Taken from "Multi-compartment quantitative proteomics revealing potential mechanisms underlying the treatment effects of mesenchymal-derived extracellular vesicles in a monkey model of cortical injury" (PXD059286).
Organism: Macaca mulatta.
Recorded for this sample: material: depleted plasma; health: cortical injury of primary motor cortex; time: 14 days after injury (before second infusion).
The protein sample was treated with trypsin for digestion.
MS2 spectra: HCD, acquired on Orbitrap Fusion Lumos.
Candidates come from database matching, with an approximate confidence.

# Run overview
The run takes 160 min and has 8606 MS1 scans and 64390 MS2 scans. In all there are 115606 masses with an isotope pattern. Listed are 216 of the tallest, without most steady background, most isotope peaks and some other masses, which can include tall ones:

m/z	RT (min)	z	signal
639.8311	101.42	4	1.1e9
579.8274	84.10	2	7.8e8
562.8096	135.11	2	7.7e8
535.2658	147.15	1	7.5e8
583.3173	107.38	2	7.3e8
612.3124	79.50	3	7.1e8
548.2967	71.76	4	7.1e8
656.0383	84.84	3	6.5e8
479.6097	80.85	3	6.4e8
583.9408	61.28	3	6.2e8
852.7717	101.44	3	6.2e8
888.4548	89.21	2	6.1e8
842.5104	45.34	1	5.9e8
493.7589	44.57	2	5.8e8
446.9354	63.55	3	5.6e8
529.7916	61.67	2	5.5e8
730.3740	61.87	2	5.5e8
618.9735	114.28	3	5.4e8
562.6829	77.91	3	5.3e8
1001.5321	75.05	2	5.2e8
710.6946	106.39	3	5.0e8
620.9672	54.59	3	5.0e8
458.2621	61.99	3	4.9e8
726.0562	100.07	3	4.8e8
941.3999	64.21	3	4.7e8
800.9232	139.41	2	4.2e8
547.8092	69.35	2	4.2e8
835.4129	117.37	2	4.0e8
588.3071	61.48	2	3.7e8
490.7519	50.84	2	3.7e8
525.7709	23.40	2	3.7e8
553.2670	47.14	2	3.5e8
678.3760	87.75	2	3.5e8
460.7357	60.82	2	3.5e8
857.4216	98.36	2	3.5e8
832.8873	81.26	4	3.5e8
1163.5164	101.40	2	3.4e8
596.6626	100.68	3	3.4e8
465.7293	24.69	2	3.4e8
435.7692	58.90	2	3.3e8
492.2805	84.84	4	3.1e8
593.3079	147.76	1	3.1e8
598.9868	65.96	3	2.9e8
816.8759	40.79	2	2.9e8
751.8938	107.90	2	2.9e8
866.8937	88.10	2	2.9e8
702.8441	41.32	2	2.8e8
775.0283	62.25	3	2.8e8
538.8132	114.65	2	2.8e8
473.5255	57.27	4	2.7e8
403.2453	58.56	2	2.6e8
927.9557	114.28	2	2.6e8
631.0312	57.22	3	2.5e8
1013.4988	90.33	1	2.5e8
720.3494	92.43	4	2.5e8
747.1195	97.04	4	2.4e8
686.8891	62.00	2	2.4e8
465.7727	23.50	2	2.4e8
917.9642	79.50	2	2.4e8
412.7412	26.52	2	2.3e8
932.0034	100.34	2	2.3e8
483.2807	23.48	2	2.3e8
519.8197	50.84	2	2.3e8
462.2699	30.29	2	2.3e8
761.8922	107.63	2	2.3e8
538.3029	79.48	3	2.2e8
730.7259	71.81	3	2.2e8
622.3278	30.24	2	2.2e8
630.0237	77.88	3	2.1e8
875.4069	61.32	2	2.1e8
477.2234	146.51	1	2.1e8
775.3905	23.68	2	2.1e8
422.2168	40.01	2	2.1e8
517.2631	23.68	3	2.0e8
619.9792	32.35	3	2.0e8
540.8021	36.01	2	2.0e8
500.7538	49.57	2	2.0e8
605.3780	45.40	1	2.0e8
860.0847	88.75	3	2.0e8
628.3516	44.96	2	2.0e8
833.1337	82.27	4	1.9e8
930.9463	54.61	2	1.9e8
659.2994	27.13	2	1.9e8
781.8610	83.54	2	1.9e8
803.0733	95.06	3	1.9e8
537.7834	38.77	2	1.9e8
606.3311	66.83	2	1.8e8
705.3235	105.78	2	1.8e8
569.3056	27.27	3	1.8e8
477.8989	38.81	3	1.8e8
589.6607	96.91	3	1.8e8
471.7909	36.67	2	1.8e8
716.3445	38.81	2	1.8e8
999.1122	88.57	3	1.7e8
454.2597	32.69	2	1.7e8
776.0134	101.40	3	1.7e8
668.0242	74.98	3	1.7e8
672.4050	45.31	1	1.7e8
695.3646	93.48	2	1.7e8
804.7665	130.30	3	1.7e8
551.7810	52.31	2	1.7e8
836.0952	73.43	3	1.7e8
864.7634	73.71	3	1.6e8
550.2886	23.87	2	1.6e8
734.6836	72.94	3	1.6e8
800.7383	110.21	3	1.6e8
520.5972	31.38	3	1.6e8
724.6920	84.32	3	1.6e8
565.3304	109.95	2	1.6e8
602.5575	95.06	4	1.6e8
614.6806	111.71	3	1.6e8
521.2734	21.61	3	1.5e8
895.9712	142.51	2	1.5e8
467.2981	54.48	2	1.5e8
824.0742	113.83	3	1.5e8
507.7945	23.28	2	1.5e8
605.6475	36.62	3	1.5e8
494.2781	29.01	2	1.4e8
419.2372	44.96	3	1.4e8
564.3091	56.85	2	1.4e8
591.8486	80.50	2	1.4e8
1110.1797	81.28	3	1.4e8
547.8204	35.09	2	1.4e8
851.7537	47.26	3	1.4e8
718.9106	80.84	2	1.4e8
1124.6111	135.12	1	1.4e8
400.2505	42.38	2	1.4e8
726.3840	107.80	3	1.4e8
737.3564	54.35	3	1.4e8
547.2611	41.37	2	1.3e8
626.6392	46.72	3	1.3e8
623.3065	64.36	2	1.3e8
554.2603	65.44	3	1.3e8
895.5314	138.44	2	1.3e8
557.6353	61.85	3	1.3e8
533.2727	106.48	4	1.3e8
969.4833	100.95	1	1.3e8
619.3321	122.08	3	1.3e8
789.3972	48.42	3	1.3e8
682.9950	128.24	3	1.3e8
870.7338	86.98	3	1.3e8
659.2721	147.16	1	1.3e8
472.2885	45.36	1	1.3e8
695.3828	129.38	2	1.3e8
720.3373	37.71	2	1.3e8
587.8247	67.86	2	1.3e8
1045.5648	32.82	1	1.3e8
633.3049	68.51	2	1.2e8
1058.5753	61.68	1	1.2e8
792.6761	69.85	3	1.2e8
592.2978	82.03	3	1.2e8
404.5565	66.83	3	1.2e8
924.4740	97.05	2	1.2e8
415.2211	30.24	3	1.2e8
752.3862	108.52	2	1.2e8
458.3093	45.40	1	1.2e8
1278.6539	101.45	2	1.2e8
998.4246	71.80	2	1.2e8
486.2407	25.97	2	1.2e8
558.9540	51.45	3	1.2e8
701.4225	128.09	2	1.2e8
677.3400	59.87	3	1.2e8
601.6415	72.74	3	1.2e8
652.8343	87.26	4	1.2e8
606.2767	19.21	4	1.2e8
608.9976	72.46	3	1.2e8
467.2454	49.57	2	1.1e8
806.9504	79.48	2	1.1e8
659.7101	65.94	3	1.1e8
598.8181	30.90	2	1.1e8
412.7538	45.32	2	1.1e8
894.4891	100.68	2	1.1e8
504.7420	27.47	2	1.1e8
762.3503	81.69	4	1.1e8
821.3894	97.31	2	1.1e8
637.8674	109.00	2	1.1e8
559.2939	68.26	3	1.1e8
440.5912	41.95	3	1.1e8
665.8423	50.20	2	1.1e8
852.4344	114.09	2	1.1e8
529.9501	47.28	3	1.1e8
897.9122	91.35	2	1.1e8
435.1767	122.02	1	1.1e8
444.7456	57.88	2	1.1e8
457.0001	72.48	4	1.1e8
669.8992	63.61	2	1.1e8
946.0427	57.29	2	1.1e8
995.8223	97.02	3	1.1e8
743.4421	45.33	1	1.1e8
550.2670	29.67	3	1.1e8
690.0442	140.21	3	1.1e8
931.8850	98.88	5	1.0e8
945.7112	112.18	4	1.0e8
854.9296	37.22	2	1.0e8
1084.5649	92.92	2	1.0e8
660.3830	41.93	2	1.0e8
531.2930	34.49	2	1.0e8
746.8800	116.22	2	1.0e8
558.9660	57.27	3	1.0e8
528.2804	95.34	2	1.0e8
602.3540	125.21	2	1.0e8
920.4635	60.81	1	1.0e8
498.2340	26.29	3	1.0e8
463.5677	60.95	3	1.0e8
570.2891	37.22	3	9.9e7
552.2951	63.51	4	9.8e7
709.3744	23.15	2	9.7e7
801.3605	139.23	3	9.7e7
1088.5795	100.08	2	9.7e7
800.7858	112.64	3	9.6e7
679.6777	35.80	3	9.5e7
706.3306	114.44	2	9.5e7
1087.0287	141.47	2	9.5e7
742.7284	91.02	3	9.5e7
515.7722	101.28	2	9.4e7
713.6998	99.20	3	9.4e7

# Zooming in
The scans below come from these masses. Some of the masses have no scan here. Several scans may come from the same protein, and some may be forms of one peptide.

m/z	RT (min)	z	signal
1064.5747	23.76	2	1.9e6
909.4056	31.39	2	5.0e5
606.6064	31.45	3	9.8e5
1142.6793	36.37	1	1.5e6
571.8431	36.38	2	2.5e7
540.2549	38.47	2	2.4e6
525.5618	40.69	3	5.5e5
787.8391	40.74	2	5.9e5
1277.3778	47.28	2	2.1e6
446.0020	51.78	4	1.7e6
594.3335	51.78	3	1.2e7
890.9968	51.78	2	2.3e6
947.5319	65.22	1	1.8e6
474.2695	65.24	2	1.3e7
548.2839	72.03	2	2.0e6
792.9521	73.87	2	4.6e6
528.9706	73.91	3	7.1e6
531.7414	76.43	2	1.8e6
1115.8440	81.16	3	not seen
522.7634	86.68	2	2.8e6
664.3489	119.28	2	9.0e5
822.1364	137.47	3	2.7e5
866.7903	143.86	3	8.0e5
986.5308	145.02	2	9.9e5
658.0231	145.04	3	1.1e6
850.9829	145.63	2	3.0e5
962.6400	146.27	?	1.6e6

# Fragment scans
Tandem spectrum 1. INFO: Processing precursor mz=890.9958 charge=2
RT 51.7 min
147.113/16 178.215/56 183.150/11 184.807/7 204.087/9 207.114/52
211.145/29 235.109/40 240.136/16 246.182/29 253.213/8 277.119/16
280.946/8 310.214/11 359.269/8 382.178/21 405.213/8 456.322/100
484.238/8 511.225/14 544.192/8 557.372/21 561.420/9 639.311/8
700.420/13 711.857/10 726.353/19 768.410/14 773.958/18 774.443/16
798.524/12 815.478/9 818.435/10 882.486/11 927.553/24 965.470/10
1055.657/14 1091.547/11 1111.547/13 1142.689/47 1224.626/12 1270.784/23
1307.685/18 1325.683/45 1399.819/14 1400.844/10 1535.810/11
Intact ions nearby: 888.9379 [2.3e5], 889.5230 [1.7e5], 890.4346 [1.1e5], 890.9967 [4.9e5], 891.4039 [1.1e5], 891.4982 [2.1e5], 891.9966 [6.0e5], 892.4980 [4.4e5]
Match: AYFEKSKEQLTPLVK - very high, 99%
Protein: Apolipoprotein A-II (APOA2, P02653)
Peak annotations:
147.113/16[y(1)] 178.215/56[?] 183.150/11[internal PL-CO] 184.807/7[?] 204.087/9[?] 207.114/52[a(2)]
211.145/29[internal PL] 235.109/40[b(2)] 240.136/16[?] 246.182/29[y(2)] 253.213/8[?] 277.119/16[internal FE]
280.946/8[?] 310.214/11[internal PLV] 359.269/8[y(3)] 382.178/21[b(3)] 405.213/8[?] 456.322/100[y(4)]
484.238/8[?] 511.225/14[b(4)] 544.192/8[?] 557.372/21[y(5)] 561.420/9[?] 639.311/8[b(5)]
700.420/13[y(12) 2+] 711.857/10[b(12) 2+] 726.353/19[b(6)] 768.410/14[b(13) 2+] 773.958/18[y(13) 2+] 774.443/16[?]
798.524/12[y(7)] 815.478/9[?] 818.435/10[?] 882.486/11[prec-NH3 2+] 927.553/24[y(8)] 965.470/10[b(8)-H2O]
1055.657/14[y(9)] 1091.547/11[?] 1111.547/13[b(9)] 1142.689/47[y(10)] 1224.626/12[b(10)] 1270.784/23[y(11)]
1307.685/18[b(11)-H2O] 1325.683/45[b(11)] 1399.819/14[y(12)] 1400.844/10[?] 1535.810/11[b(13)]

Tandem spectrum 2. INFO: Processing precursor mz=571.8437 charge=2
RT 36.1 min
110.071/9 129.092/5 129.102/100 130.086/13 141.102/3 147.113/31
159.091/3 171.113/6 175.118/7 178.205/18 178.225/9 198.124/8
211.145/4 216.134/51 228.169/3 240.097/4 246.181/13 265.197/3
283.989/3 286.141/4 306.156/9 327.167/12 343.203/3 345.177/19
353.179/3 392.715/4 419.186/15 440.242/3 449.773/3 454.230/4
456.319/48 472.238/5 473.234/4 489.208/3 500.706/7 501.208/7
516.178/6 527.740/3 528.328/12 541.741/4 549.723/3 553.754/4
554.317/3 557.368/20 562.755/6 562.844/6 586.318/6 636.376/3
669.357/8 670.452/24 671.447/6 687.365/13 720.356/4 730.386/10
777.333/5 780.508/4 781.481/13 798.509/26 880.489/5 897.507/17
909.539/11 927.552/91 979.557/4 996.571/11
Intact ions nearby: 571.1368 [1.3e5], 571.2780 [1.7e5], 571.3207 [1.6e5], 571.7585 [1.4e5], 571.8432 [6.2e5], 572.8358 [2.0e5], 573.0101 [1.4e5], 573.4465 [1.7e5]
Relative to scan 1, this peptide measures about 638.30 Da lighter. The peaks in common include that scan's y(1), y(2), y(4), y(5), y(7) and y(8). Moved by the same mass, divided by the ion's charge: that scan's b(9) to 473.234 (b(4) here), b(10) to 586.318 (b(5) here), b(11) to 687.365 (b(6) here), b(12) 2+ to 392.715 (b(7) 2+ here), b(13) to 897.507 (b(8) here).
Match: SKEQLTPLVK - very high, 99%
Protein: Apolipoprotein A-II (APOA2, P02653)
Peak annotations:
110.071/9[?] 129.092/5[?] 129.102/100[y(1)-H2O] 130.086/13[y(1)-NH3] 141.102/3[?] 147.113/31[y(1)]
159.091/3[?] 171.113/6[?] 175.118/7[?] 178.205/18[?] 178.225/9[?] 198.124/8[b(2)-H2O]
211.145/4[internal PL] 216.134/51[b(2)] 228.169/3[y(2)-H2O] 240.097/4[?] 246.181/13[y(2)] 265.197/3[?]
283.989/3[?] 286.141/4[?] 306.156/9[?] 327.167/12[b(3)-H2O] 343.203/3[?] 345.177/19[b(3)]
353.179/3[?] 392.715/4[b(7) 2+] 419.186/15[?] 440.242/3[?] 449.773/3[?] 454.230/4[?]
456.319/48[y(4)] 472.238/5[internal EQLT] 473.234/4[b(4)] 489.208/3[?] 500.706/7[?] 501.208/7[?]
516.178/6[?] 527.740/3[?] 528.328/12[y(9) 2+] 541.741/4[?] 549.723/3[?] 553.754/4[?]
554.317/3[?] 557.368/20[y(5)] 562.755/6[?] 562.844/6[prec-H2O 2+] 586.318/6[b(5)] 636.376/3[?]
669.357/8[b(6)-H2O] 670.452/24[y(6)] 671.447/6[?] 687.365/13[b(6)] 720.356/4[?] 730.386/10[?]
777.333/5[?] 780.508/4[y(7)-H2O] 781.481/13[y(7)-NH3] 798.509/26[y(7)] 880.489/5[b(8)-NH3] 897.507/17[b(8)]
909.539/11[y(8)-H2O] 927.552/91[y(8)] 979.557/4[b(9)-NH3] 996.571/11[b(9)]

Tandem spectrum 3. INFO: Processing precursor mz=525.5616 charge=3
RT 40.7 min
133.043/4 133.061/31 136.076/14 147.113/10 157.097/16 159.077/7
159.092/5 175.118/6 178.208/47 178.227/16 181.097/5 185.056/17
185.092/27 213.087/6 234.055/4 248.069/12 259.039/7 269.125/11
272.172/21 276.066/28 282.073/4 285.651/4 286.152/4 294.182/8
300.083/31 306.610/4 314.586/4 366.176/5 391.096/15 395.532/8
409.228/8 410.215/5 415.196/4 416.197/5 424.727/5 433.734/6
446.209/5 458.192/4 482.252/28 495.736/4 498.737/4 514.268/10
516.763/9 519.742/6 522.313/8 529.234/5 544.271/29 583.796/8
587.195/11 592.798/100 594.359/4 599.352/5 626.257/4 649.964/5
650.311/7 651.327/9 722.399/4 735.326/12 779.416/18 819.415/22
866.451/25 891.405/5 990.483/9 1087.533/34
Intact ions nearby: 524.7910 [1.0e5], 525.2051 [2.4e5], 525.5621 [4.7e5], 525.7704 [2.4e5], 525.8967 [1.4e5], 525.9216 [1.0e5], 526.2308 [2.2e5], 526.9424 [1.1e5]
Match: DC(cam)DPPGNPAHGYFK - very high, 99%
Protein: Complement component 4 binding protein beta (C4BPB, F6XIH5)
Peak annotations:
133.043/4[imm C(cam)] 133.061/31[?] 136.076/14[imm Y] 147.113/10[y(1)] 157.097/16[?] 159.077/7[?]
159.092/5[?] 175.118/6[?] 178.208/47[?] 178.227/16[?] 181.097/5[?] 185.056/17[?]
185.092/27[?] 213.087/6[?] 234.055/4[?] 248.069/12[a(2)] 259.039/7[?] 269.125/11[internal PGN]
272.172/21[?] 276.066/28[b(2)] 282.073/4[?] 285.651/4[?] 286.152/4[?] 294.182/8[y(2)]
300.083/31[?] 306.610/4[?] 314.586/4[?] 366.176/5[internal PPGN] 391.096/15[b(3)] 395.532/8[y(11) 3+]
409.228/8[?] 410.215/5[y(7) 2+] 415.196/4[?] 416.197/5[?] 424.727/5[?] 433.734/6[?]
446.209/5[?] 458.192/4[?] 482.252/28[?] 495.736/4[?] 498.737/4[?] 514.268/10[y(4)]
516.763/9[?] 519.742/6[?] 522.313/8[?] 529.234/5[?] 544.271/29[y(10) 2+] 583.796/8[?]
587.195/11[?] 592.798/100[y(11) 2+] 594.359/4[?] 599.352/5[?] 626.257/4[?] 649.964/5[?]
650.311/7[y(12) 2+] 651.327/9[y(5)] 722.399/4[?] 735.326/12[?] 779.416/18[?] 819.415/22[y(7)]
866.451/25[?] 891.405/5[?] 990.483/9[y(9)] 1087.533/34[y(10)]
Probably co-isolated: SPSGEALHPR (2+, m/z 525.77): y(1) 175.118, b(2) 185.092, y(2) 272.172, b(5) 458.192, y(4) 522.313, y(6) 722.399, y(7) 779.416, y(8) 866.451

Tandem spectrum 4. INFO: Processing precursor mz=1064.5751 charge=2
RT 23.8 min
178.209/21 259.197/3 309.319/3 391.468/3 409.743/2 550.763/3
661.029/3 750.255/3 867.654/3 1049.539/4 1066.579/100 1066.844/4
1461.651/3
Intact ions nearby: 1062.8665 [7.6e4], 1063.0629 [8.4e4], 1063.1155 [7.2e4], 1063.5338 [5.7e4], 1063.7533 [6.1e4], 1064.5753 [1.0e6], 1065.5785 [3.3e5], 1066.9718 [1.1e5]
Match: not identified

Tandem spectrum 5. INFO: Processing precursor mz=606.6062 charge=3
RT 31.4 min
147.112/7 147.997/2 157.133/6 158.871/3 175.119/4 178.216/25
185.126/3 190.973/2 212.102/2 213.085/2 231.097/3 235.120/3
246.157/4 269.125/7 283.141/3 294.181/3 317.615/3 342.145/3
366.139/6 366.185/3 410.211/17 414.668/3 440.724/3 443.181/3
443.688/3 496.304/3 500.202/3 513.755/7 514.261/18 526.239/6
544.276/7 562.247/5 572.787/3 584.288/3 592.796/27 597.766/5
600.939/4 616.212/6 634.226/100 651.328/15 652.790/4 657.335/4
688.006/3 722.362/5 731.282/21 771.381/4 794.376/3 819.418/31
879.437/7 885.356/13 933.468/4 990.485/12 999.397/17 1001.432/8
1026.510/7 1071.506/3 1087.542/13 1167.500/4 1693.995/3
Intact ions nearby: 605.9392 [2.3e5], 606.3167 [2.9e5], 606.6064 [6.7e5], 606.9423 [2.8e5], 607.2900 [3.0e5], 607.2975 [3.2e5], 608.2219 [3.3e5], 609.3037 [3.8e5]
Against scan 3, the neutral mass is about 243.13 Da heavier. Recurring here: that scan's y(4), y(5), y(7), y(7) 2+, y(9), y(10), y(10) 2+ and y(11) 2+. Shifted by that mass: that scan's b(3) to 634.226 (b(5) here).
Match: SRDC(cam)DPPGNPAHGYFK - very high, 99%
Protein: Complement component 4 binding protein beta (C4BPB, F6XIH5)
Peak annotations:
147.112/7[y(1)] 147.997/2[?] 157.133/6[?] 158.871/3[?] 175.119/4[?] 178.216/25[?]
185.126/3[?] 190.973/2[?] 212.102/2[internal NP] 213.085/2[internal DP] 231.097/3[?] 235.120/3[?]
246.157/4[?] 269.125/7[internal PGN] 283.141/3[internal NPA] 294.181/3[y(2)] 317.615/3[b(5) 2+] 342.145/3[b(3)-NH3]
366.139/6[b(6) 2+] 366.185/3[?] 410.211/17[y(7) 2+] 414.668/3[b(7) 2+] 440.724/3[?] 443.181/3[b(8) 2+]
443.688/3[?] 496.304/3[?] 500.202/3[b(9) 2+] 513.755/7[?] 514.261/18[y(4)] 526.239/6[internal PAHGY]
544.276/7[y(10) 2+] 562.247/5[?] 572.787/3[?] 584.288/3[y(11)-NH3 2+] 592.796/27[y(11) 2+] 597.766/5[?]
600.939/4[prec-NH3 3+] 616.212/6[b(5)-H2O] 634.226/100[b(5)] 651.328/15[y(5)] 652.790/4[?] 657.335/4[?]
688.006/3[?] 722.362/5[y(6)] 731.282/21[b(6)] 771.381/4[?] 794.376/3[?] 819.418/31[y(7)]
879.437/7[?] 885.356/13[b(8)] 933.468/4[y(8)] 990.485/12[y(9)] 999.397/17[b(9)] 1001.432/8[?]
1026.510/7[?] 1071.506/3[?] 1087.542/13[y(10)] 1167.500/4[b(11)] 1693.995/3[?]

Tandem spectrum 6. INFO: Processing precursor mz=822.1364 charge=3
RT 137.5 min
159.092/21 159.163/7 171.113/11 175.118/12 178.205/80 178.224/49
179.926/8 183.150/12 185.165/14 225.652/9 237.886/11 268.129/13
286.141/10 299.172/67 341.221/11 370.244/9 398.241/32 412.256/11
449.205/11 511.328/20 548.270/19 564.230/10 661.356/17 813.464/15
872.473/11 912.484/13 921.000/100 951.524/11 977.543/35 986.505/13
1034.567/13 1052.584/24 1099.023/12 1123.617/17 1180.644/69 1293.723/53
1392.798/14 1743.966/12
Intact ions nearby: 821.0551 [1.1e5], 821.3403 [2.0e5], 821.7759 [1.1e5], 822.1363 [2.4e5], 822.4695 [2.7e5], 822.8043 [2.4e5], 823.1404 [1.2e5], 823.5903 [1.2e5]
Match: VAQVIIPSTYVLGATNHDIALLR - very high, 99%
Protein: Coagulation factor VII (F7, A0A0B4J1C9)
Peak annotations:
159.092/21[?] 159.163/7[?] 171.113/11[b(2)] 175.118/12[y(1)] 178.205/80[?] 178.224/49[?]
179.926/8[?] 183.150/12[?] 185.165/14[?] 225.652/9[?] 237.886/11[?] 268.129/13[internal PST-H2O]
286.141/10[internal PST] 299.172/67[b(3)] 341.221/11[internal QVI] 370.244/9[a(4)] 398.241/32[b(4)] 412.256/11[internal AQVI]
449.205/11[internal PSTY] 511.328/20[b(5)] 548.270/19[internal PSTYV] 564.230/10[?] 661.356/17[internal PSTYVL] 813.464/15[?]
872.473/11[y(16) 2+] 912.484/13[y(17)-NH3 2+] 921.000/100[y(17) 2+] 951.524/11[?] 977.543/35[y(18) 2+] 986.505/13[?]
1034.567/13[y(9)-H2O] 1052.584/24[y(9)] 1099.023/12[?] 1123.617/17[y(10)] 1180.644/69[y(11)] 1293.723/53[y(12)]
1392.798/14[y(13)] 1743.966/12[?]

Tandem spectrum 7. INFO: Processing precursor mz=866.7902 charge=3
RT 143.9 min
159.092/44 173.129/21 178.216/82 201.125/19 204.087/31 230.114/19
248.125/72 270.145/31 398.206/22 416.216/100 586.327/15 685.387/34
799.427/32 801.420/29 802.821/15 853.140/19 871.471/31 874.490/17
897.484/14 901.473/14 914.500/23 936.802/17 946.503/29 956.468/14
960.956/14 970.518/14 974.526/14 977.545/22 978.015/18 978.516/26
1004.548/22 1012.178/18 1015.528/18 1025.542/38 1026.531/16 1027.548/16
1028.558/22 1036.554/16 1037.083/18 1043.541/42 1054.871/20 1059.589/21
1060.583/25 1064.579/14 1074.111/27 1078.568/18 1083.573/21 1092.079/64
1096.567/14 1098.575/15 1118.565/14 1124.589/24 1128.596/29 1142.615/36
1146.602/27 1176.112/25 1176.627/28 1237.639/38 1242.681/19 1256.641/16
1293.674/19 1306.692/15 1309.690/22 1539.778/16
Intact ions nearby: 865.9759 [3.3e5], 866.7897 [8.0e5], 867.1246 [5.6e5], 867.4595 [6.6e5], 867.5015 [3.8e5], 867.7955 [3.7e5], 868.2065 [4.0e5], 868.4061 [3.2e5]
Match: KAGTDLVNFLSYFVELRTQPATQ - very high, 99%
Protein: Apolipoprotein A-II (APOA2, P02653)
Peak annotations:
159.092/44[?] 173.129/21[internal LS-CO] 178.216/82[?] 201.125/19[internal LS] 204.087/31[?] 230.114/19[y(2)-H2O]
248.125/72[y(2)] 270.145/31[internal PAT] 398.206/22[y(4)-H2O] 416.216/100[y(4)] 586.327/15[b(6)] 685.387/34[b(7)]
799.427/32[b(8)] 801.420/29[y(7)] 802.821/15[?] 853.140/19[?] 871.471/31[?] 874.490/17[?]
897.484/14[y(8)-NH3] 901.473/14[?] 914.500/23[y(8)] 936.802/17[?] 946.503/29[b(9)] 956.468/14[?]
960.956/14[?] 970.518/14[?] 974.526/14[?] 977.545/22[?] 978.015/18[?] 978.516/26[?]
1004.548/22[?] 1012.178/18[?] 1015.528/18[?] 1025.542/38[y(9)-H2O] 1026.531/16[y(9)-NH3] 1027.548/16[?]
1028.558/22[?] 1036.554/16[?] 1037.083/18[?] 1043.541/42[y(9)] 1054.871/20[?] 1059.589/21[b(10)]
1060.583/25[?] 1064.579/14[?] 1074.111/27[?] 1078.568/18[?] 1083.573/21[b(19)-NH3 2+] 1092.079/64[b(19) 2+]
1096.567/14[?] 1098.575/15[?] 1118.565/14[?] 1124.589/24[y(10)-H2O] 1128.596/29[b(11)-H2O] 1142.615/36[y(10)]
1146.602/27[b(11)] 1176.112/25[b(21) 2+] 1176.627/28[?] 1237.639/38[?] 1242.681/19[?] 1256.641/16[?]
1293.674/19[?] 1306.692/15[?] 1309.690/22[b(12)] 1539.778/16[y(13)]

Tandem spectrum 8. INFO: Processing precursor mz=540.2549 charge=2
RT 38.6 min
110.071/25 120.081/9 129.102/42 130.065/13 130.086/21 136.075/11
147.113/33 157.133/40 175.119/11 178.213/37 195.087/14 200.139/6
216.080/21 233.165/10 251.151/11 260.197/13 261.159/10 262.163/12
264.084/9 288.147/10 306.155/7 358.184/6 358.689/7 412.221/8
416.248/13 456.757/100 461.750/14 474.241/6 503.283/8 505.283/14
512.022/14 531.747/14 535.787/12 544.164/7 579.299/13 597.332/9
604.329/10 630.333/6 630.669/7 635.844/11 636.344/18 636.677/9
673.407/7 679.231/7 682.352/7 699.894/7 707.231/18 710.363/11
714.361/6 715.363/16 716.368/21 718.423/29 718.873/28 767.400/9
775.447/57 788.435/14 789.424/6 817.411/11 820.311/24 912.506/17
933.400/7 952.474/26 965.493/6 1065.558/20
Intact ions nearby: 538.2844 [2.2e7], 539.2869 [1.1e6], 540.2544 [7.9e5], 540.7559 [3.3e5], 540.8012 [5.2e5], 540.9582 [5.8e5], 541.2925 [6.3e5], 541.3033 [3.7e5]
Match: C(cam)MDHYILK - very high, 99%
Protein: a variant or close relative of Complement component 4 binding protein beta (C4BPB, F6XIH5)
Peak annotations:
110.071/25[imm H] 120.081/9[?] 129.102/42[y(1)-H2O] 130.065/13[?] 130.086/21[y(1)-NH3] 136.075/11[imm Y]
147.113/33[y(1)] 157.133/40[?] 175.119/11[?] 178.213/37[?] 195.087/14[?] 200.139/6[?]
216.080/21[?] 233.165/10[?] 251.151/11[?] 260.197/13[y(2)] 261.159/10[?] 262.163/12[?]
264.084/9[a(2)] 288.147/10[?] 306.155/7[?] 358.184/6[?] 358.689/7[?] 412.221/8[?]
416.248/13[?] 456.757/100[?] 461.750/14[?] 474.241/6[?] 503.283/8[?] 505.283/14[?]
512.022/14[?] 531.747/14[prec-NH3 2+] 535.787/12[?] 544.164/7[b(4)] 579.299/13[?] 597.332/9[?]
604.329/10[?] 630.333/6[?] 630.669/7[?] 635.844/11[?] 636.344/18[?] 636.677/9[?]
673.407/7[y(5)] 679.231/7[a(5)] 682.352/7[?] 699.894/7[?] 707.231/18[b(5)] 710.363/11[?]
714.361/6[?] 715.363/16[?] 716.368/21[?] 718.423/29[?] 718.873/28[?] 767.400/9[?]
775.447/57[?] 788.435/14[y(6)] 789.424/6[?] 817.411/11[?] 820.311/24[b(6)] 912.506/17[?]
933.400/7[b(7)] 952.474/26[?] 965.493/6[?] 1065.558/20[?]
Probably co-isolated: AINEKLGQYTSPTAK (3+, m/z 540.96): y(4) 416.248, y(5) 503.283, y(6) 604.329, y(7) 767.400, y(9) 952.474, y(10) 1065.558

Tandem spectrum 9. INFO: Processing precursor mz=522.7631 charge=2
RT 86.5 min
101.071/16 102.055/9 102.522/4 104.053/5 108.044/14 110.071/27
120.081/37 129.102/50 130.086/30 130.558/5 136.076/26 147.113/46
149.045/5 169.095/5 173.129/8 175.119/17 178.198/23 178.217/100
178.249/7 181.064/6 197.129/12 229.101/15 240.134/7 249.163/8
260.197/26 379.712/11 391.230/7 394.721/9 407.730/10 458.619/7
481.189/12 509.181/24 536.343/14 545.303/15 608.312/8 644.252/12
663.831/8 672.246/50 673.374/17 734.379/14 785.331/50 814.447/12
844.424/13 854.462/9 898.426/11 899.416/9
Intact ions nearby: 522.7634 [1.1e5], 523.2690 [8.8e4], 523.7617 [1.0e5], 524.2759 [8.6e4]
Match: C(pyrocam)IDHYILK - moderate, 70%
Protein: Complement component 4 binding protein beta (C4BPB, F6XIH5), if the peptide is right
Peak annotations:
101.071/16[?] 102.055/9[?] 102.522/4[?] 104.053/5[?] 108.044/14[?] 110.071/27[imm H]
120.081/37[?] 129.102/50[y(1)-H2O] 130.086/30[y(1)-NH3] 130.558/5[?] 136.076/26[imm Y] 147.113/46[y(1)]
149.045/5[?] 169.095/5[?] 173.129/8[?] 175.119/17[?] 178.198/23[?] 178.217/100[?]
178.249/7[?] 181.064/6[?] 197.129/12[?] 229.101/15[a(2)] 240.134/7[?] 249.163/8[?]
260.197/26[y(2)] 379.712/11[?] 391.230/7[?] 394.721/9[y(6) 2+] 407.730/10[?] 458.619/7[?]
481.189/12[a(4)] 509.181/24[b(4)] 536.343/14[y(4)] 545.303/15[?] 608.312/8[?] 644.252/12[a(5)]
663.831/8[?] 672.246/50[b(5)] 673.374/17[?] 734.379/14[?] 785.331/50[b(6)] 814.447/12[?]
844.424/13[?] 854.462/9[?] 898.426/11[b(7)] 899.416/9[?]

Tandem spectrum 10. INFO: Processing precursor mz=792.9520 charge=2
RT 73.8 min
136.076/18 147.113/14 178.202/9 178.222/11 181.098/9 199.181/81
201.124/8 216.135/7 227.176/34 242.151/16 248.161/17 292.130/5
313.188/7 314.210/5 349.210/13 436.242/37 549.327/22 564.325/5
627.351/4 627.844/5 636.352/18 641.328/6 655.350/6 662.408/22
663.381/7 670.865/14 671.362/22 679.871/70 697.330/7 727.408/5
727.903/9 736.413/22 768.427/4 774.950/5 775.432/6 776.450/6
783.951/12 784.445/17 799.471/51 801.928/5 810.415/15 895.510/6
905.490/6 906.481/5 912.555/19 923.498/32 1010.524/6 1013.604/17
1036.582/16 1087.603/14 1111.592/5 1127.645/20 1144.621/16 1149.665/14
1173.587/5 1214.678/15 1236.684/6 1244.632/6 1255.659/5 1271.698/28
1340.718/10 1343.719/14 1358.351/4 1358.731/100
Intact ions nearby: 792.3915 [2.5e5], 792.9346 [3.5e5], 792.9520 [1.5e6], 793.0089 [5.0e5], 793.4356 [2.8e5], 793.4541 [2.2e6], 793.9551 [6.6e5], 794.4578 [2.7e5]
Match: LLGSSNLPALASQSVK - high, 85% / LLSGSNLPALASQSVK - very low, 5%
Protein: Leishmanolysin-like peptidase (CIROP, A0A5F7ZUZ8)
Peak annotations for the first candidate:
136.076/18[?] 147.113/14[y(1)] 178.202/9[?] 178.222/11[?] 181.098/9[?] 199.181/81[a(2)]
201.124/8[?] 216.135/7[?] 227.176/34[b(2)] 242.151/16[?] 248.161/17[?] 292.130/5[?]
313.188/7[?] 314.210/5[?] 349.210/13[?] 436.242/37[?] 549.327/22[?] 564.325/5[y(11) 2+]
627.351/4[?] 627.844/5[?] 636.352/18[?] 641.328/6[?] 655.350/6[?] 662.408/22[?]
663.381/7[?] 670.865/14[y(14)-H2O 2+] 671.362/22[y(14)-NH3 2+] 679.871/70[y(14) 2+] 697.330/7[?] 727.408/5[y(15)-H2O 2+]
727.903/9[y(15)-NH3 2+] 736.413/22[y(15) 2+] 768.427/4[?] 774.950/5[?] 775.432/6[?] 776.450/6[?]
783.951/12[prec-H2O 2+] 784.445/17[prec-NH3 2+] 799.471/51[?] 801.928/5[?] 810.415/15[?] 895.510/6[?]
905.490/6[?] 906.481/5[?] 912.555/19[?] 923.498/32[?] 1010.524/6[?] 1013.604/17[y(10)]
1036.582/16[?] 1087.603/14[?] 1111.592/5[?] 1127.645/20[y(11)] 1144.621/16[?] 1149.665/14[?]
1173.587/5[?] 1214.678/15[y(12)] 1236.684/6[?] 1244.632/6[?] 1255.659/5[?] 1271.698/28[?]
1340.718/10[y(14)-H2O] 1343.719/14[?] 1358.351/4[?] 1358.731/100[y(14)]

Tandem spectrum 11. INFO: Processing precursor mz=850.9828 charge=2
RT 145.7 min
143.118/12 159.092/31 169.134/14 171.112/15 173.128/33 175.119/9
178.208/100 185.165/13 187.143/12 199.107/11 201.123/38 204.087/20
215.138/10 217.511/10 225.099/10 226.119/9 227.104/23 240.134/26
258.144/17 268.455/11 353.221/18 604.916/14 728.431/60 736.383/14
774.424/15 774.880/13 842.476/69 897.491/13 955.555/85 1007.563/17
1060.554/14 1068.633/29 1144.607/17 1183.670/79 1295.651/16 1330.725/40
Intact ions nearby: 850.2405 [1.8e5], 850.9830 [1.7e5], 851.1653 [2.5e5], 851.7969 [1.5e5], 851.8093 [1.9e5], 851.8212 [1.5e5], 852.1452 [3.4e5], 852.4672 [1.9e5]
Match: GLSLFDIINPEIITR - very high, 99%
Protein: Cholesteryl ester transfer protein (CETP, F6WSG1)
Peak annotations:
143.118/12[a(2)] 159.092/31[?] 169.134/14[?] 171.112/15[b(2)] 173.128/33[internal LS-CO] 175.119/9[y(1)]
178.208/100[?] 185.165/13[?] 187.143/12[internal IT-CO] 199.107/11[internal PE-CO] 201.123/38[internal LS] 204.087/20[?]
215.138/10[internal IT] 217.511/10[?] 225.099/10[?] 226.119/9[?] 227.104/23[internal PE] 240.134/26[b(3)-H2O]
258.144/17[b(3)] 268.455/11[?] 353.221/18[b(4)-H2O] 604.916/14[?] 728.431/60[y(6)] 736.383/14[?]
774.424/15[?] 774.880/13[?] 842.476/69[y(7)] 897.491/13[?] 955.555/85[y(8)] 1007.563/17[?]
1060.554/14[?] 1068.633/29[y(9)] 1144.607/17[?] 1183.670/79[y(10)] 1295.651/16[?] 1330.725/40[y(11)]

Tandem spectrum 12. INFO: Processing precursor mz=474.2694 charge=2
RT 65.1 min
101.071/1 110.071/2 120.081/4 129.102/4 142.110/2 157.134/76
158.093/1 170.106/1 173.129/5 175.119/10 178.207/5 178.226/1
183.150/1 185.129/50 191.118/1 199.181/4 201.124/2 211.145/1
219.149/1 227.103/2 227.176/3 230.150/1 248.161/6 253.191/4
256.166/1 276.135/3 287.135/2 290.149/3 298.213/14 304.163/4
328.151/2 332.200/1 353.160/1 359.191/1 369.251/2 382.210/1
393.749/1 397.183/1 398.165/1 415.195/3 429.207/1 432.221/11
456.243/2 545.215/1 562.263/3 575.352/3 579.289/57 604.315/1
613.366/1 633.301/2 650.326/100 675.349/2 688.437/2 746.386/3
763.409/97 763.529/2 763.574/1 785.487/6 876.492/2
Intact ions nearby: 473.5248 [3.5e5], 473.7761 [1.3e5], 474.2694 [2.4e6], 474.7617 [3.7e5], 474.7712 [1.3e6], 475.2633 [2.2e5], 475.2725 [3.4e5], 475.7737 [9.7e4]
Match: ALLAFQER - very high, 99%
Protein: Complement component 4 binding protein beta (C4BPB, F6XIH5)
Peak annotations:
101.071/1[imm Q] 110.071/2[?] 120.081/4[imm F] 129.102/4[?] 142.110/2[?] 157.134/76[a(2)]
158.093/1[y(1)-NH3] 170.106/1[?] 173.129/5[?] 175.119/10[y(1)] 178.207/5[?] 178.226/1[?]
183.150/1[?] 185.129/50[b(2)] 191.118/1[?] 199.181/4[internal LL-CO] 201.124/2[?] 211.145/1[?]
219.149/1[?] 227.103/2[?] 227.176/3[internal LL] 230.150/1[?] 248.161/6[?] 253.191/4[?]
256.166/1[?] 276.135/3[internal FQ] 287.135/2[y(2)-NH3] 290.149/3[y(4) 2+] 298.213/14[b(3)] 304.163/4[y(2)]
328.151/2[?] 332.200/1[internal LAF] 353.160/1[?] 359.191/1[?] 369.251/2[b(4)] 382.210/1[y(6) 2+]
393.749/1[?] 397.183/1[?] 398.165/1[?] 415.195/3[y(3)-NH3] 429.207/1[?] 432.221/11[y(3)]
456.243/2[?] 545.215/1[?] 562.263/3[y(4)-NH3] 575.352/3[?] 579.289/57[y(4)] 604.315/1[?]
613.366/1[?] 633.301/2[y(5)-NH3] 650.326/100[y(5)] 675.349/2[?] 688.437/2[?] 746.386/3[y(6)-NH3]
763.409/97[y(6)] 763.529/2[?] 763.574/1[?] 785.487/6[?] 876.492/2[y(7)]

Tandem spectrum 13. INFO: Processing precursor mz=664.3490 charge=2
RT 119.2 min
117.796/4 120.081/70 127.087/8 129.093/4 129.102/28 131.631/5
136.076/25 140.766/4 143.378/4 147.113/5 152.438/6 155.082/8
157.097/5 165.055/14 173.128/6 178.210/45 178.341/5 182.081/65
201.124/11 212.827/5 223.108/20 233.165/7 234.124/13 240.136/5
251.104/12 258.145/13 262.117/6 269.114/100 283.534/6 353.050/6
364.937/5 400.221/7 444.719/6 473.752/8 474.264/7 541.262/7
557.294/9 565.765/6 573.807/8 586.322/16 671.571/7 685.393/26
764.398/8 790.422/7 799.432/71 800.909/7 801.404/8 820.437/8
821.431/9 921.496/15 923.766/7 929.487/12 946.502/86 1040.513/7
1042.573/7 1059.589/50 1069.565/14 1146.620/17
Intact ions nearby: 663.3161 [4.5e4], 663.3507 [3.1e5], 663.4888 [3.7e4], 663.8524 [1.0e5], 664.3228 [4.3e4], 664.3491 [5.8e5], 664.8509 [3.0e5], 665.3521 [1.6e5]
Relative to scan 7, the neutral mass is about 1270.67 Da lighter. Shared peaks include that scan's b(6), b(7), b(8), b(9), b(10) and b(11). Moved by the same mass: scan 7's y(13) to 269.114 (y(2) here).
Match: KAGTDLVNFLSY - very high, 99%
Protein: Apolipoprotein A-II (APOA2, P02653)
Peak annotations:
117.796/4[?] 120.081/70[imm F] 127.087/8[?] 129.093/4[?] 129.102/28[?] 131.631/5[?]
136.076/25[imm Y] 140.766/4[?] 143.378/4[?] 147.113/5[?] 152.438/6[?] 155.082/8[?]
157.097/5[?] 165.055/14[?] 173.128/6[internal LS-CO] 178.210/45[?] 178.341/5[?] 182.081/65[y(1)]
201.124/11[internal LS] 212.827/5[?] 223.108/20[?] 233.165/7[?] 234.124/13[internal NF-CO] 240.136/5[b(3)-NH3]
251.104/12[y(2)-H2O] 258.145/13[?] 262.117/6[internal NF] 269.114/100[y(2)] 283.534/6[?] 353.050/6[?]
364.937/5[?] 400.221/7[b(8) 2+] 444.719/6[?] 473.752/8[b(9) 2+] 474.264/7[?] 541.262/7[?]
557.294/9[?] 565.765/6[?] 573.807/8[b(11) 2+] 586.322/16[b(6)] 671.571/7[?] 685.393/26[b(7)]
764.398/8[?] 790.422/7[?] 799.432/71[b(8)] 800.909/7[?] 801.404/8[?] 820.437/8[?]
821.431/9[?] 921.496/15[?] 923.766/7[?] 929.487/12[b(9)-NH3] 946.502/86[b(9)] 1040.513/7[?]
1042.573/7[?] 1059.589/50[b(10)] 1069.565/14[?] 1146.620/17[b(11)]

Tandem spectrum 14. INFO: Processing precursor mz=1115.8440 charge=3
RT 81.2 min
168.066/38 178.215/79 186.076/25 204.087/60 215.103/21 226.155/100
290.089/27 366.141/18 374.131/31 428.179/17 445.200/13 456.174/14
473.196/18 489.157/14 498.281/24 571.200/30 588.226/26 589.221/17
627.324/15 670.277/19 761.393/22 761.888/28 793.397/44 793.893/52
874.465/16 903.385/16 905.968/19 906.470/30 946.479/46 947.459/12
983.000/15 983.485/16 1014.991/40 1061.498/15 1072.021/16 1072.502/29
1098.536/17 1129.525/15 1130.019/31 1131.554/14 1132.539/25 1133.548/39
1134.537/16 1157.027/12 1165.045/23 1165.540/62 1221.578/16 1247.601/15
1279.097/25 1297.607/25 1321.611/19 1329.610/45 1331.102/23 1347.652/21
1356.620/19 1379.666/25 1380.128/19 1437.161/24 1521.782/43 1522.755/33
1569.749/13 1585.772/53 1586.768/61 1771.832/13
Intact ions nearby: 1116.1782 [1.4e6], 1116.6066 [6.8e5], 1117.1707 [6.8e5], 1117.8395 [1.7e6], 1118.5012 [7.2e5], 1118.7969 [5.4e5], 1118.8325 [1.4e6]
Match: no confident match

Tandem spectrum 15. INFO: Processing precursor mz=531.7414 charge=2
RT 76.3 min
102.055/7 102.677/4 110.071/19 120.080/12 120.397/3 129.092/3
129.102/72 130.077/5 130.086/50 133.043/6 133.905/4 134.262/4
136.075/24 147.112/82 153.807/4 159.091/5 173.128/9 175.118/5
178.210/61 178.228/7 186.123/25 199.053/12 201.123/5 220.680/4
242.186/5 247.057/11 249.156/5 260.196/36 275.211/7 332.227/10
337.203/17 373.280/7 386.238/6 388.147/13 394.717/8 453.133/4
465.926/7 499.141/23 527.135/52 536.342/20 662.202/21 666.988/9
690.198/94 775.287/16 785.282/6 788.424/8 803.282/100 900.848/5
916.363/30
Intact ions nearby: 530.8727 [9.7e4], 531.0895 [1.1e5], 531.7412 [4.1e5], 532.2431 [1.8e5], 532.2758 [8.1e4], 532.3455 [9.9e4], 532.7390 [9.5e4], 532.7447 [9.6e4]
Compared with scan 8, this peptide measures about 17.03 Da lighter. The peaks in common include that scan's y(1), y(2) and y(6). Shifted by that mass: scan 8's b(4) to 527.135, b(5) to 690.198, b(6) to 803.282, b(7) to 916.363.
Match: C(pyrocam)MDHYILK - moderate, 75%
Protein: a variant or close relative of Complement component 4 binding protein beta (C4BPB, F6XIH5), if the peptide is right
Peak annotations:
102.055/7[?] 102.677/4[?] 110.071/19[imm H] 120.080/12[?] 120.397/3[?] 129.092/3[?]
129.102/72[y(1)-H2O] 130.077/5[?] 130.086/50[y(1)-NH3] 133.043/6[?] 133.905/4[?] 134.262/4[?]
136.075/24[imm Y] 147.112/82[y(1)] 153.807/4[?] 159.091/5[?] 173.128/9[?] 175.118/5[?]
178.210/61[?] 178.228/7[?] 186.123/25[?] 199.053/12[?] 201.123/5[?] 220.680/4[?]
242.186/5[y(2)-H2O] 247.057/11[a(2)] 249.156/5[?] 260.196/36[y(2)] 275.211/7[?] 332.227/10[?]
337.203/17[y(5) 2+] 373.280/7[y(3)] 386.238/6[?] 388.147/13[?] 394.717/8[y(6) 2+] 453.133/4[?]
465.926/7[?] 499.141/23[a(4)] 527.135/52[b(4)] 536.342/20[y(4)] 662.202/21[a(5)] 666.988/9[?]
690.198/94[b(5)] 775.287/16[a(6)] 785.282/6[?] 788.424/8[y(6)] 803.282/100[b(6)] 900.848/5[?]
916.363/30[b(7)]

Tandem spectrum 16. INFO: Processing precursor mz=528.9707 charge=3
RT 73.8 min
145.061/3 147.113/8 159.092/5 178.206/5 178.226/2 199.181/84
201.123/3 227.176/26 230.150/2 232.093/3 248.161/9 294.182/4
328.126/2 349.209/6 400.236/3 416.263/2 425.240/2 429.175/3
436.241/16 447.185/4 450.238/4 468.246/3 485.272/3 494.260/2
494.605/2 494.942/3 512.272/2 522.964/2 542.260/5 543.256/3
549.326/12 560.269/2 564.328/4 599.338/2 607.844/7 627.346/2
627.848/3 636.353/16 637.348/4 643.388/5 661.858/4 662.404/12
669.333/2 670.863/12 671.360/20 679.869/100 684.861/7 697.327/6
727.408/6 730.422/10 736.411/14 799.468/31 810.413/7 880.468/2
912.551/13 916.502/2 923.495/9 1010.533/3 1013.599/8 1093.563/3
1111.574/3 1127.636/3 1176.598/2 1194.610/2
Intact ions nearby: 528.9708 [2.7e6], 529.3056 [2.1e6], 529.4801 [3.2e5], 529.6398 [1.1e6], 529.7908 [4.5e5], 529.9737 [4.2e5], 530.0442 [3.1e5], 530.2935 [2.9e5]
The same neutral mass as scan 10, in a different charge state and at about the same time. The peaks in common include that scan's b(2), y(1), y(10), y(11), y(11) 2+, y(14) 2+ and y(15) 2+.
Match: LLGSSNLPALASQSVK - high, 90%
Protein: Leishmanolysin-like peptidase (CIROP, A0A5F7ZUZ8)
Peak annotations:
145.061/3[internal GS] 147.113/8[y(1)] 159.092/5[?] 178.206/5[?] 178.226/2[?] 199.181/84[a(2)]
201.123/3[?] 227.176/26[b(2)] 230.150/2[?] 232.093/3[internal GSS] 248.161/9[?] 294.182/4[?]
328.126/2[?] 349.209/6[?] 400.236/3[?] 416.263/2[?] 425.240/2[?] 429.175/3[?]
436.241/16[?] 447.185/4[?] 450.238/4[?] 468.246/3[?] 485.272/3[?] 494.260/2[?]
494.605/2[?] 494.942/3[?] 512.272/2[?] 522.964/2[prec-H2O 3+] 542.260/5[?] 543.256/3[?]
549.326/12[?] 560.269/2[?] 564.328/4[y(11) 2+] 599.338/2[?] 607.844/7[y(12) 2+] 627.346/2[?]
627.848/3[?] 636.353/16[?] 637.348/4[?] 643.388/5[?] 661.858/4[?] 662.404/12[?]
669.333/2[?] 670.863/12[y(14)-H2O 2+] 671.360/20[y(14)-NH3 2+] 679.869/100[y(14) 2+] 684.861/7[?] 697.327/6[?]
727.408/6[y(15)-H2O 2+] 730.422/10[?] 736.411/14[y(15) 2+] 799.468/31[?] 810.413/7[?] 880.468/2[?]
912.551/13[?] 916.502/2[?] 923.495/9[?] 1010.533/3[?] 1013.599/8[y(10)] 1093.563/3[?]
1111.574/3[?] 1127.636/3[y(11)] 1176.598/2[?] 1194.610/2[?]

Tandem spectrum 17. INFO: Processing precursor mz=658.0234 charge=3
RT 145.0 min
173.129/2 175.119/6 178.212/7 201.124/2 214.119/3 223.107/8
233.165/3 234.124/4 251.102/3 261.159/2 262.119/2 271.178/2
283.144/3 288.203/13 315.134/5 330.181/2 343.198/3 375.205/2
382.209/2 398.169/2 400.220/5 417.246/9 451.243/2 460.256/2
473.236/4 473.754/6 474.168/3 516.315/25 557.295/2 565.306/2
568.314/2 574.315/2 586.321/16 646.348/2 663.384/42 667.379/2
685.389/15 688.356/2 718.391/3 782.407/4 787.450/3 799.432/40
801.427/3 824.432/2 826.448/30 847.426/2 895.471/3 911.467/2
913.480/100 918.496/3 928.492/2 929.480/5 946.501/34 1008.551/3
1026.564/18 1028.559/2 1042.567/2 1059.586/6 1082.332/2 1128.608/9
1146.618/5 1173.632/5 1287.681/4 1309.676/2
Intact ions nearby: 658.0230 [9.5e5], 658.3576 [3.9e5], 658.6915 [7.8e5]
Against scan 7, the neutral mass is about 626.30 Da lighter. The peaks in common include scan 7's b(6), b(7), b(8), b(9), b(10), b(11) and b(12). Shifted by that mass: that scan's y(7) to 175.119 (y(1) here), y(8) to 288.203 (y(2) here), y(9) to 417.246 (y(3) here), y(10) to 516.315 (y(4) here), y(13) to 913.480 (y(7) here).
Match: KAGTDLVNFLSYFVELR - very high, 99%
Protein: Apolipoprotein A-II (APOA2, P02653)
Peak annotations:
173.129/2[internal LS-CO] 175.119/6[y(1)] 178.212/7[?] 201.124/2[internal LS] 214.119/3[internal VN] 223.107/8[internal SY-CO]
233.165/3[internal FL-CO] 234.124/4[internal NF-CO] 251.102/3[internal SY] 261.159/2[internal FL] 262.119/2[internal NF] 271.178/2[y(2)-NH3]
283.144/3[?] 288.203/13[y(2)] 315.134/5[?] 330.181/2[?] 343.198/3[b(7) 2+] 375.205/2[internal NFL]
382.209/2[?] 398.169/2[internal SYF] 400.220/5[b(8) 2+] 417.246/9[y(3)] 451.243/2[?] 460.256/2[?]
473.236/4[b(5)] 473.754/6[b(9) 2+] 474.168/3[?] 516.315/25[y(4)] 557.295/2[?] 565.306/2[?]
568.314/2[b(6)-H2O] 574.315/2[?] 586.321/16[b(6)] 646.348/2[?] 663.384/42[y(5)] 667.379/2[b(7)-H2O]
685.389/15[b(7)] 688.356/2[?] 718.391/3[?] 782.407/4[b(8)-NH3] 787.450/3[?] 799.432/40[b(8)]
801.427/3[?] 824.432/2[?] 826.448/30[y(6)] 847.426/2[?] 895.471/3[y(7)-H2O] 911.467/2[?]
913.480/100[y(7)] 918.496/3[?] 928.492/2[b(9)-H2O] 929.480/5[b(9)-NH3] 946.501/34[b(9)] 1008.551/3[y(8)-H2O]
1026.564/18[y(8)] 1028.559/2[?] 1042.567/2[b(10)-NH3] 1059.586/6[b(10)] 1082.332/2[?] 1128.608/9[b(11)-H2O]
1146.618/5[b(11)] 1173.632/5[y(9)] 1287.681/4[y(10)] 1309.676/2[b(12)]

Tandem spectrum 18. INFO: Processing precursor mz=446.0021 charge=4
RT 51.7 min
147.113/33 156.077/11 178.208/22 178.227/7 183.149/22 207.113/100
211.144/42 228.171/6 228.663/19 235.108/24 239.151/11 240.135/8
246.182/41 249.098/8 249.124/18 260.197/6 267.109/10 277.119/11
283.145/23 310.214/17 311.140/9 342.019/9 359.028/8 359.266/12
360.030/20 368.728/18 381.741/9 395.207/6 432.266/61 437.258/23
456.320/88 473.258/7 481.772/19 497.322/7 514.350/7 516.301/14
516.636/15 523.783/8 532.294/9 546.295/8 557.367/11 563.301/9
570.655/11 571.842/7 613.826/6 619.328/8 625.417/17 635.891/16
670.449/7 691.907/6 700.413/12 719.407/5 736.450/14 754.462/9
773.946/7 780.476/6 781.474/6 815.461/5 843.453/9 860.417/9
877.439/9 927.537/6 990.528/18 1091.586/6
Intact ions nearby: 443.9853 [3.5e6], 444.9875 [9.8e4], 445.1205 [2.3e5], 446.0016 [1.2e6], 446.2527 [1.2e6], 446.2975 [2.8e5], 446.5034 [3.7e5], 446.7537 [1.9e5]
The same neutral mass as scan 1, at another charge and at about the same time. Recurring here: scan 1's b(2), y(1), y(2), y(3), y(4), y(5), y(12) 2+ and y(13) 2+.
Match: AYFEKSKEQLTPLVK - very high, 99%
Protein: Apolipoprotein A-II (APOA2, P02653)
Peak annotations:
147.113/33[y(1)] 156.077/11[?] 178.208/22[?] 178.227/7[?] 183.149/22[internal PL-CO] 207.113/100[a(2)]
211.144/42[internal PL] 228.171/6[y(2)-H2O] 228.663/19[y(4) 2+] 235.108/24[b(2)] 239.151/11[?] 240.135/8[?]
246.182/41[y(2)] 249.098/8[?] 249.124/18[internal FE-CO] 260.197/6[?] 267.109/10[?] 277.119/11[internal FE]
283.145/23[internal YF-CO] 310.214/17[internal PLV] 311.140/9[internal YF] 342.019/9[?] 359.028/8[?] 359.266/12[y(3)]
360.030/20[?] 368.728/18[?] 381.741/9[?] 395.207/6[?] 432.266/61[?] 437.258/23[?]
456.320/88[y(4)] 473.258/7[?] 481.772/19[?] 497.322/7[?] 514.350/7[?] 516.301/14[y(13) 3+]
516.636/15[y(13) 3+ iso1] 523.783/8[?] 532.294/9[?] 546.295/8[?] 557.367/11[y(5)] 563.301/9[?]
570.655/11[y(14) 3+] 571.842/7[y(10) 2+] 613.826/6[?] 619.328/8[?] 625.417/17[?] 635.891/16[y(11) 2+]
670.449/7[y(6)] 691.907/6[?] 700.413/12[y(12) 2+] 719.407/5[?] 736.450/14[?] 754.462/9[?]
773.946/7[y(13) 2+] 780.476/6[?] 781.474/6[?] 815.461/5[?] 843.453/9[?] 860.417/9[?]
877.439/9[?] 927.537/6[?] 990.528/18[?] 1091.586/6[?]

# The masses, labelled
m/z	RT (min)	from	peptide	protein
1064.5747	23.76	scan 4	no label	-
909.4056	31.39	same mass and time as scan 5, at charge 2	SRDC(cam)DPPGNPAHGYFK	C4BPB
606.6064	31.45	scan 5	SRDC(cam)DPPGNPAHGYFK	C4BPB
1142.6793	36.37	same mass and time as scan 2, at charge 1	SKEQLTPLVK	APOA2
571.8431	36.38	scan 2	SKEQLTPLVK	APOA2
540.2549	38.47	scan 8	C(cam)MDHYILK	a variant or close relative of C4BPB
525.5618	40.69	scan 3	DC(cam)DPPGNPAHGYFK	C4BPB
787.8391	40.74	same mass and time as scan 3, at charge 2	DC(cam)DPPGNPAHGYFK	C4BPB
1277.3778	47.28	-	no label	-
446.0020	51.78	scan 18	AYFEKSKEQLTPLVK	APOA2
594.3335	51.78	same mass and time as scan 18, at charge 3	AYFEKSKEQLTPLVK	APOA2
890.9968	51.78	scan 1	AYFEKSKEQLTPLVK	APOA2
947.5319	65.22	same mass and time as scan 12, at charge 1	ALLAFQER	C4BPB
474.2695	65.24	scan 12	ALLAFQER	C4BPB
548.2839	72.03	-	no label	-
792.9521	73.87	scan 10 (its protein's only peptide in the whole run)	LLGSSNLPALASQSVK	CIROP (rests on one peptide)
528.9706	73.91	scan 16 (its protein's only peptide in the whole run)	LLGSSNLPALASQSVK	CIROP (rests on one peptide)
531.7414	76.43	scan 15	C(pyrocam)MDHYILK (uncertain)	a variant or close relative of C4BPB, if the peptide is right
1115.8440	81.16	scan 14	no label	-
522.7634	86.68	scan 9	C(pyrocam)IDHYILK (uncertain)	C4BPB, if the peptide is right
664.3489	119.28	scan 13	KAGTDLVNFLSY	APOA2
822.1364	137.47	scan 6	VAQVIIPSTYVLGATNHDIALLR	Coagulation factor VII (A0A0B4J1C9)
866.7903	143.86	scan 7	KAGTDLVNFLSYFVELRTQPATQ	APOA2
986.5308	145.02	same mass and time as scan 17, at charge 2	KAGTDLVNFLSYFVELR	APOA2
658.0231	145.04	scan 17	KAGTDLVNFLSYFVELR	APOA2
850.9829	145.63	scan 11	GLSLFDIINPEIITR	CETP
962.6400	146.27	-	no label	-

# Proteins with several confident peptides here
- Scans 1, 2, 7, 13, 17 and 18: 5 peptides of Apolipoprotein A-II (APOA2, P02653). These scans cover residues 40-77 of its 77 residues.
- Scans 3, 5, 8 and 12: 4 peptides of Complement component 4 binding protein beta (C4BPB, F6XIH5) or of its close relatives. Scans 9 and 15 may belong here too.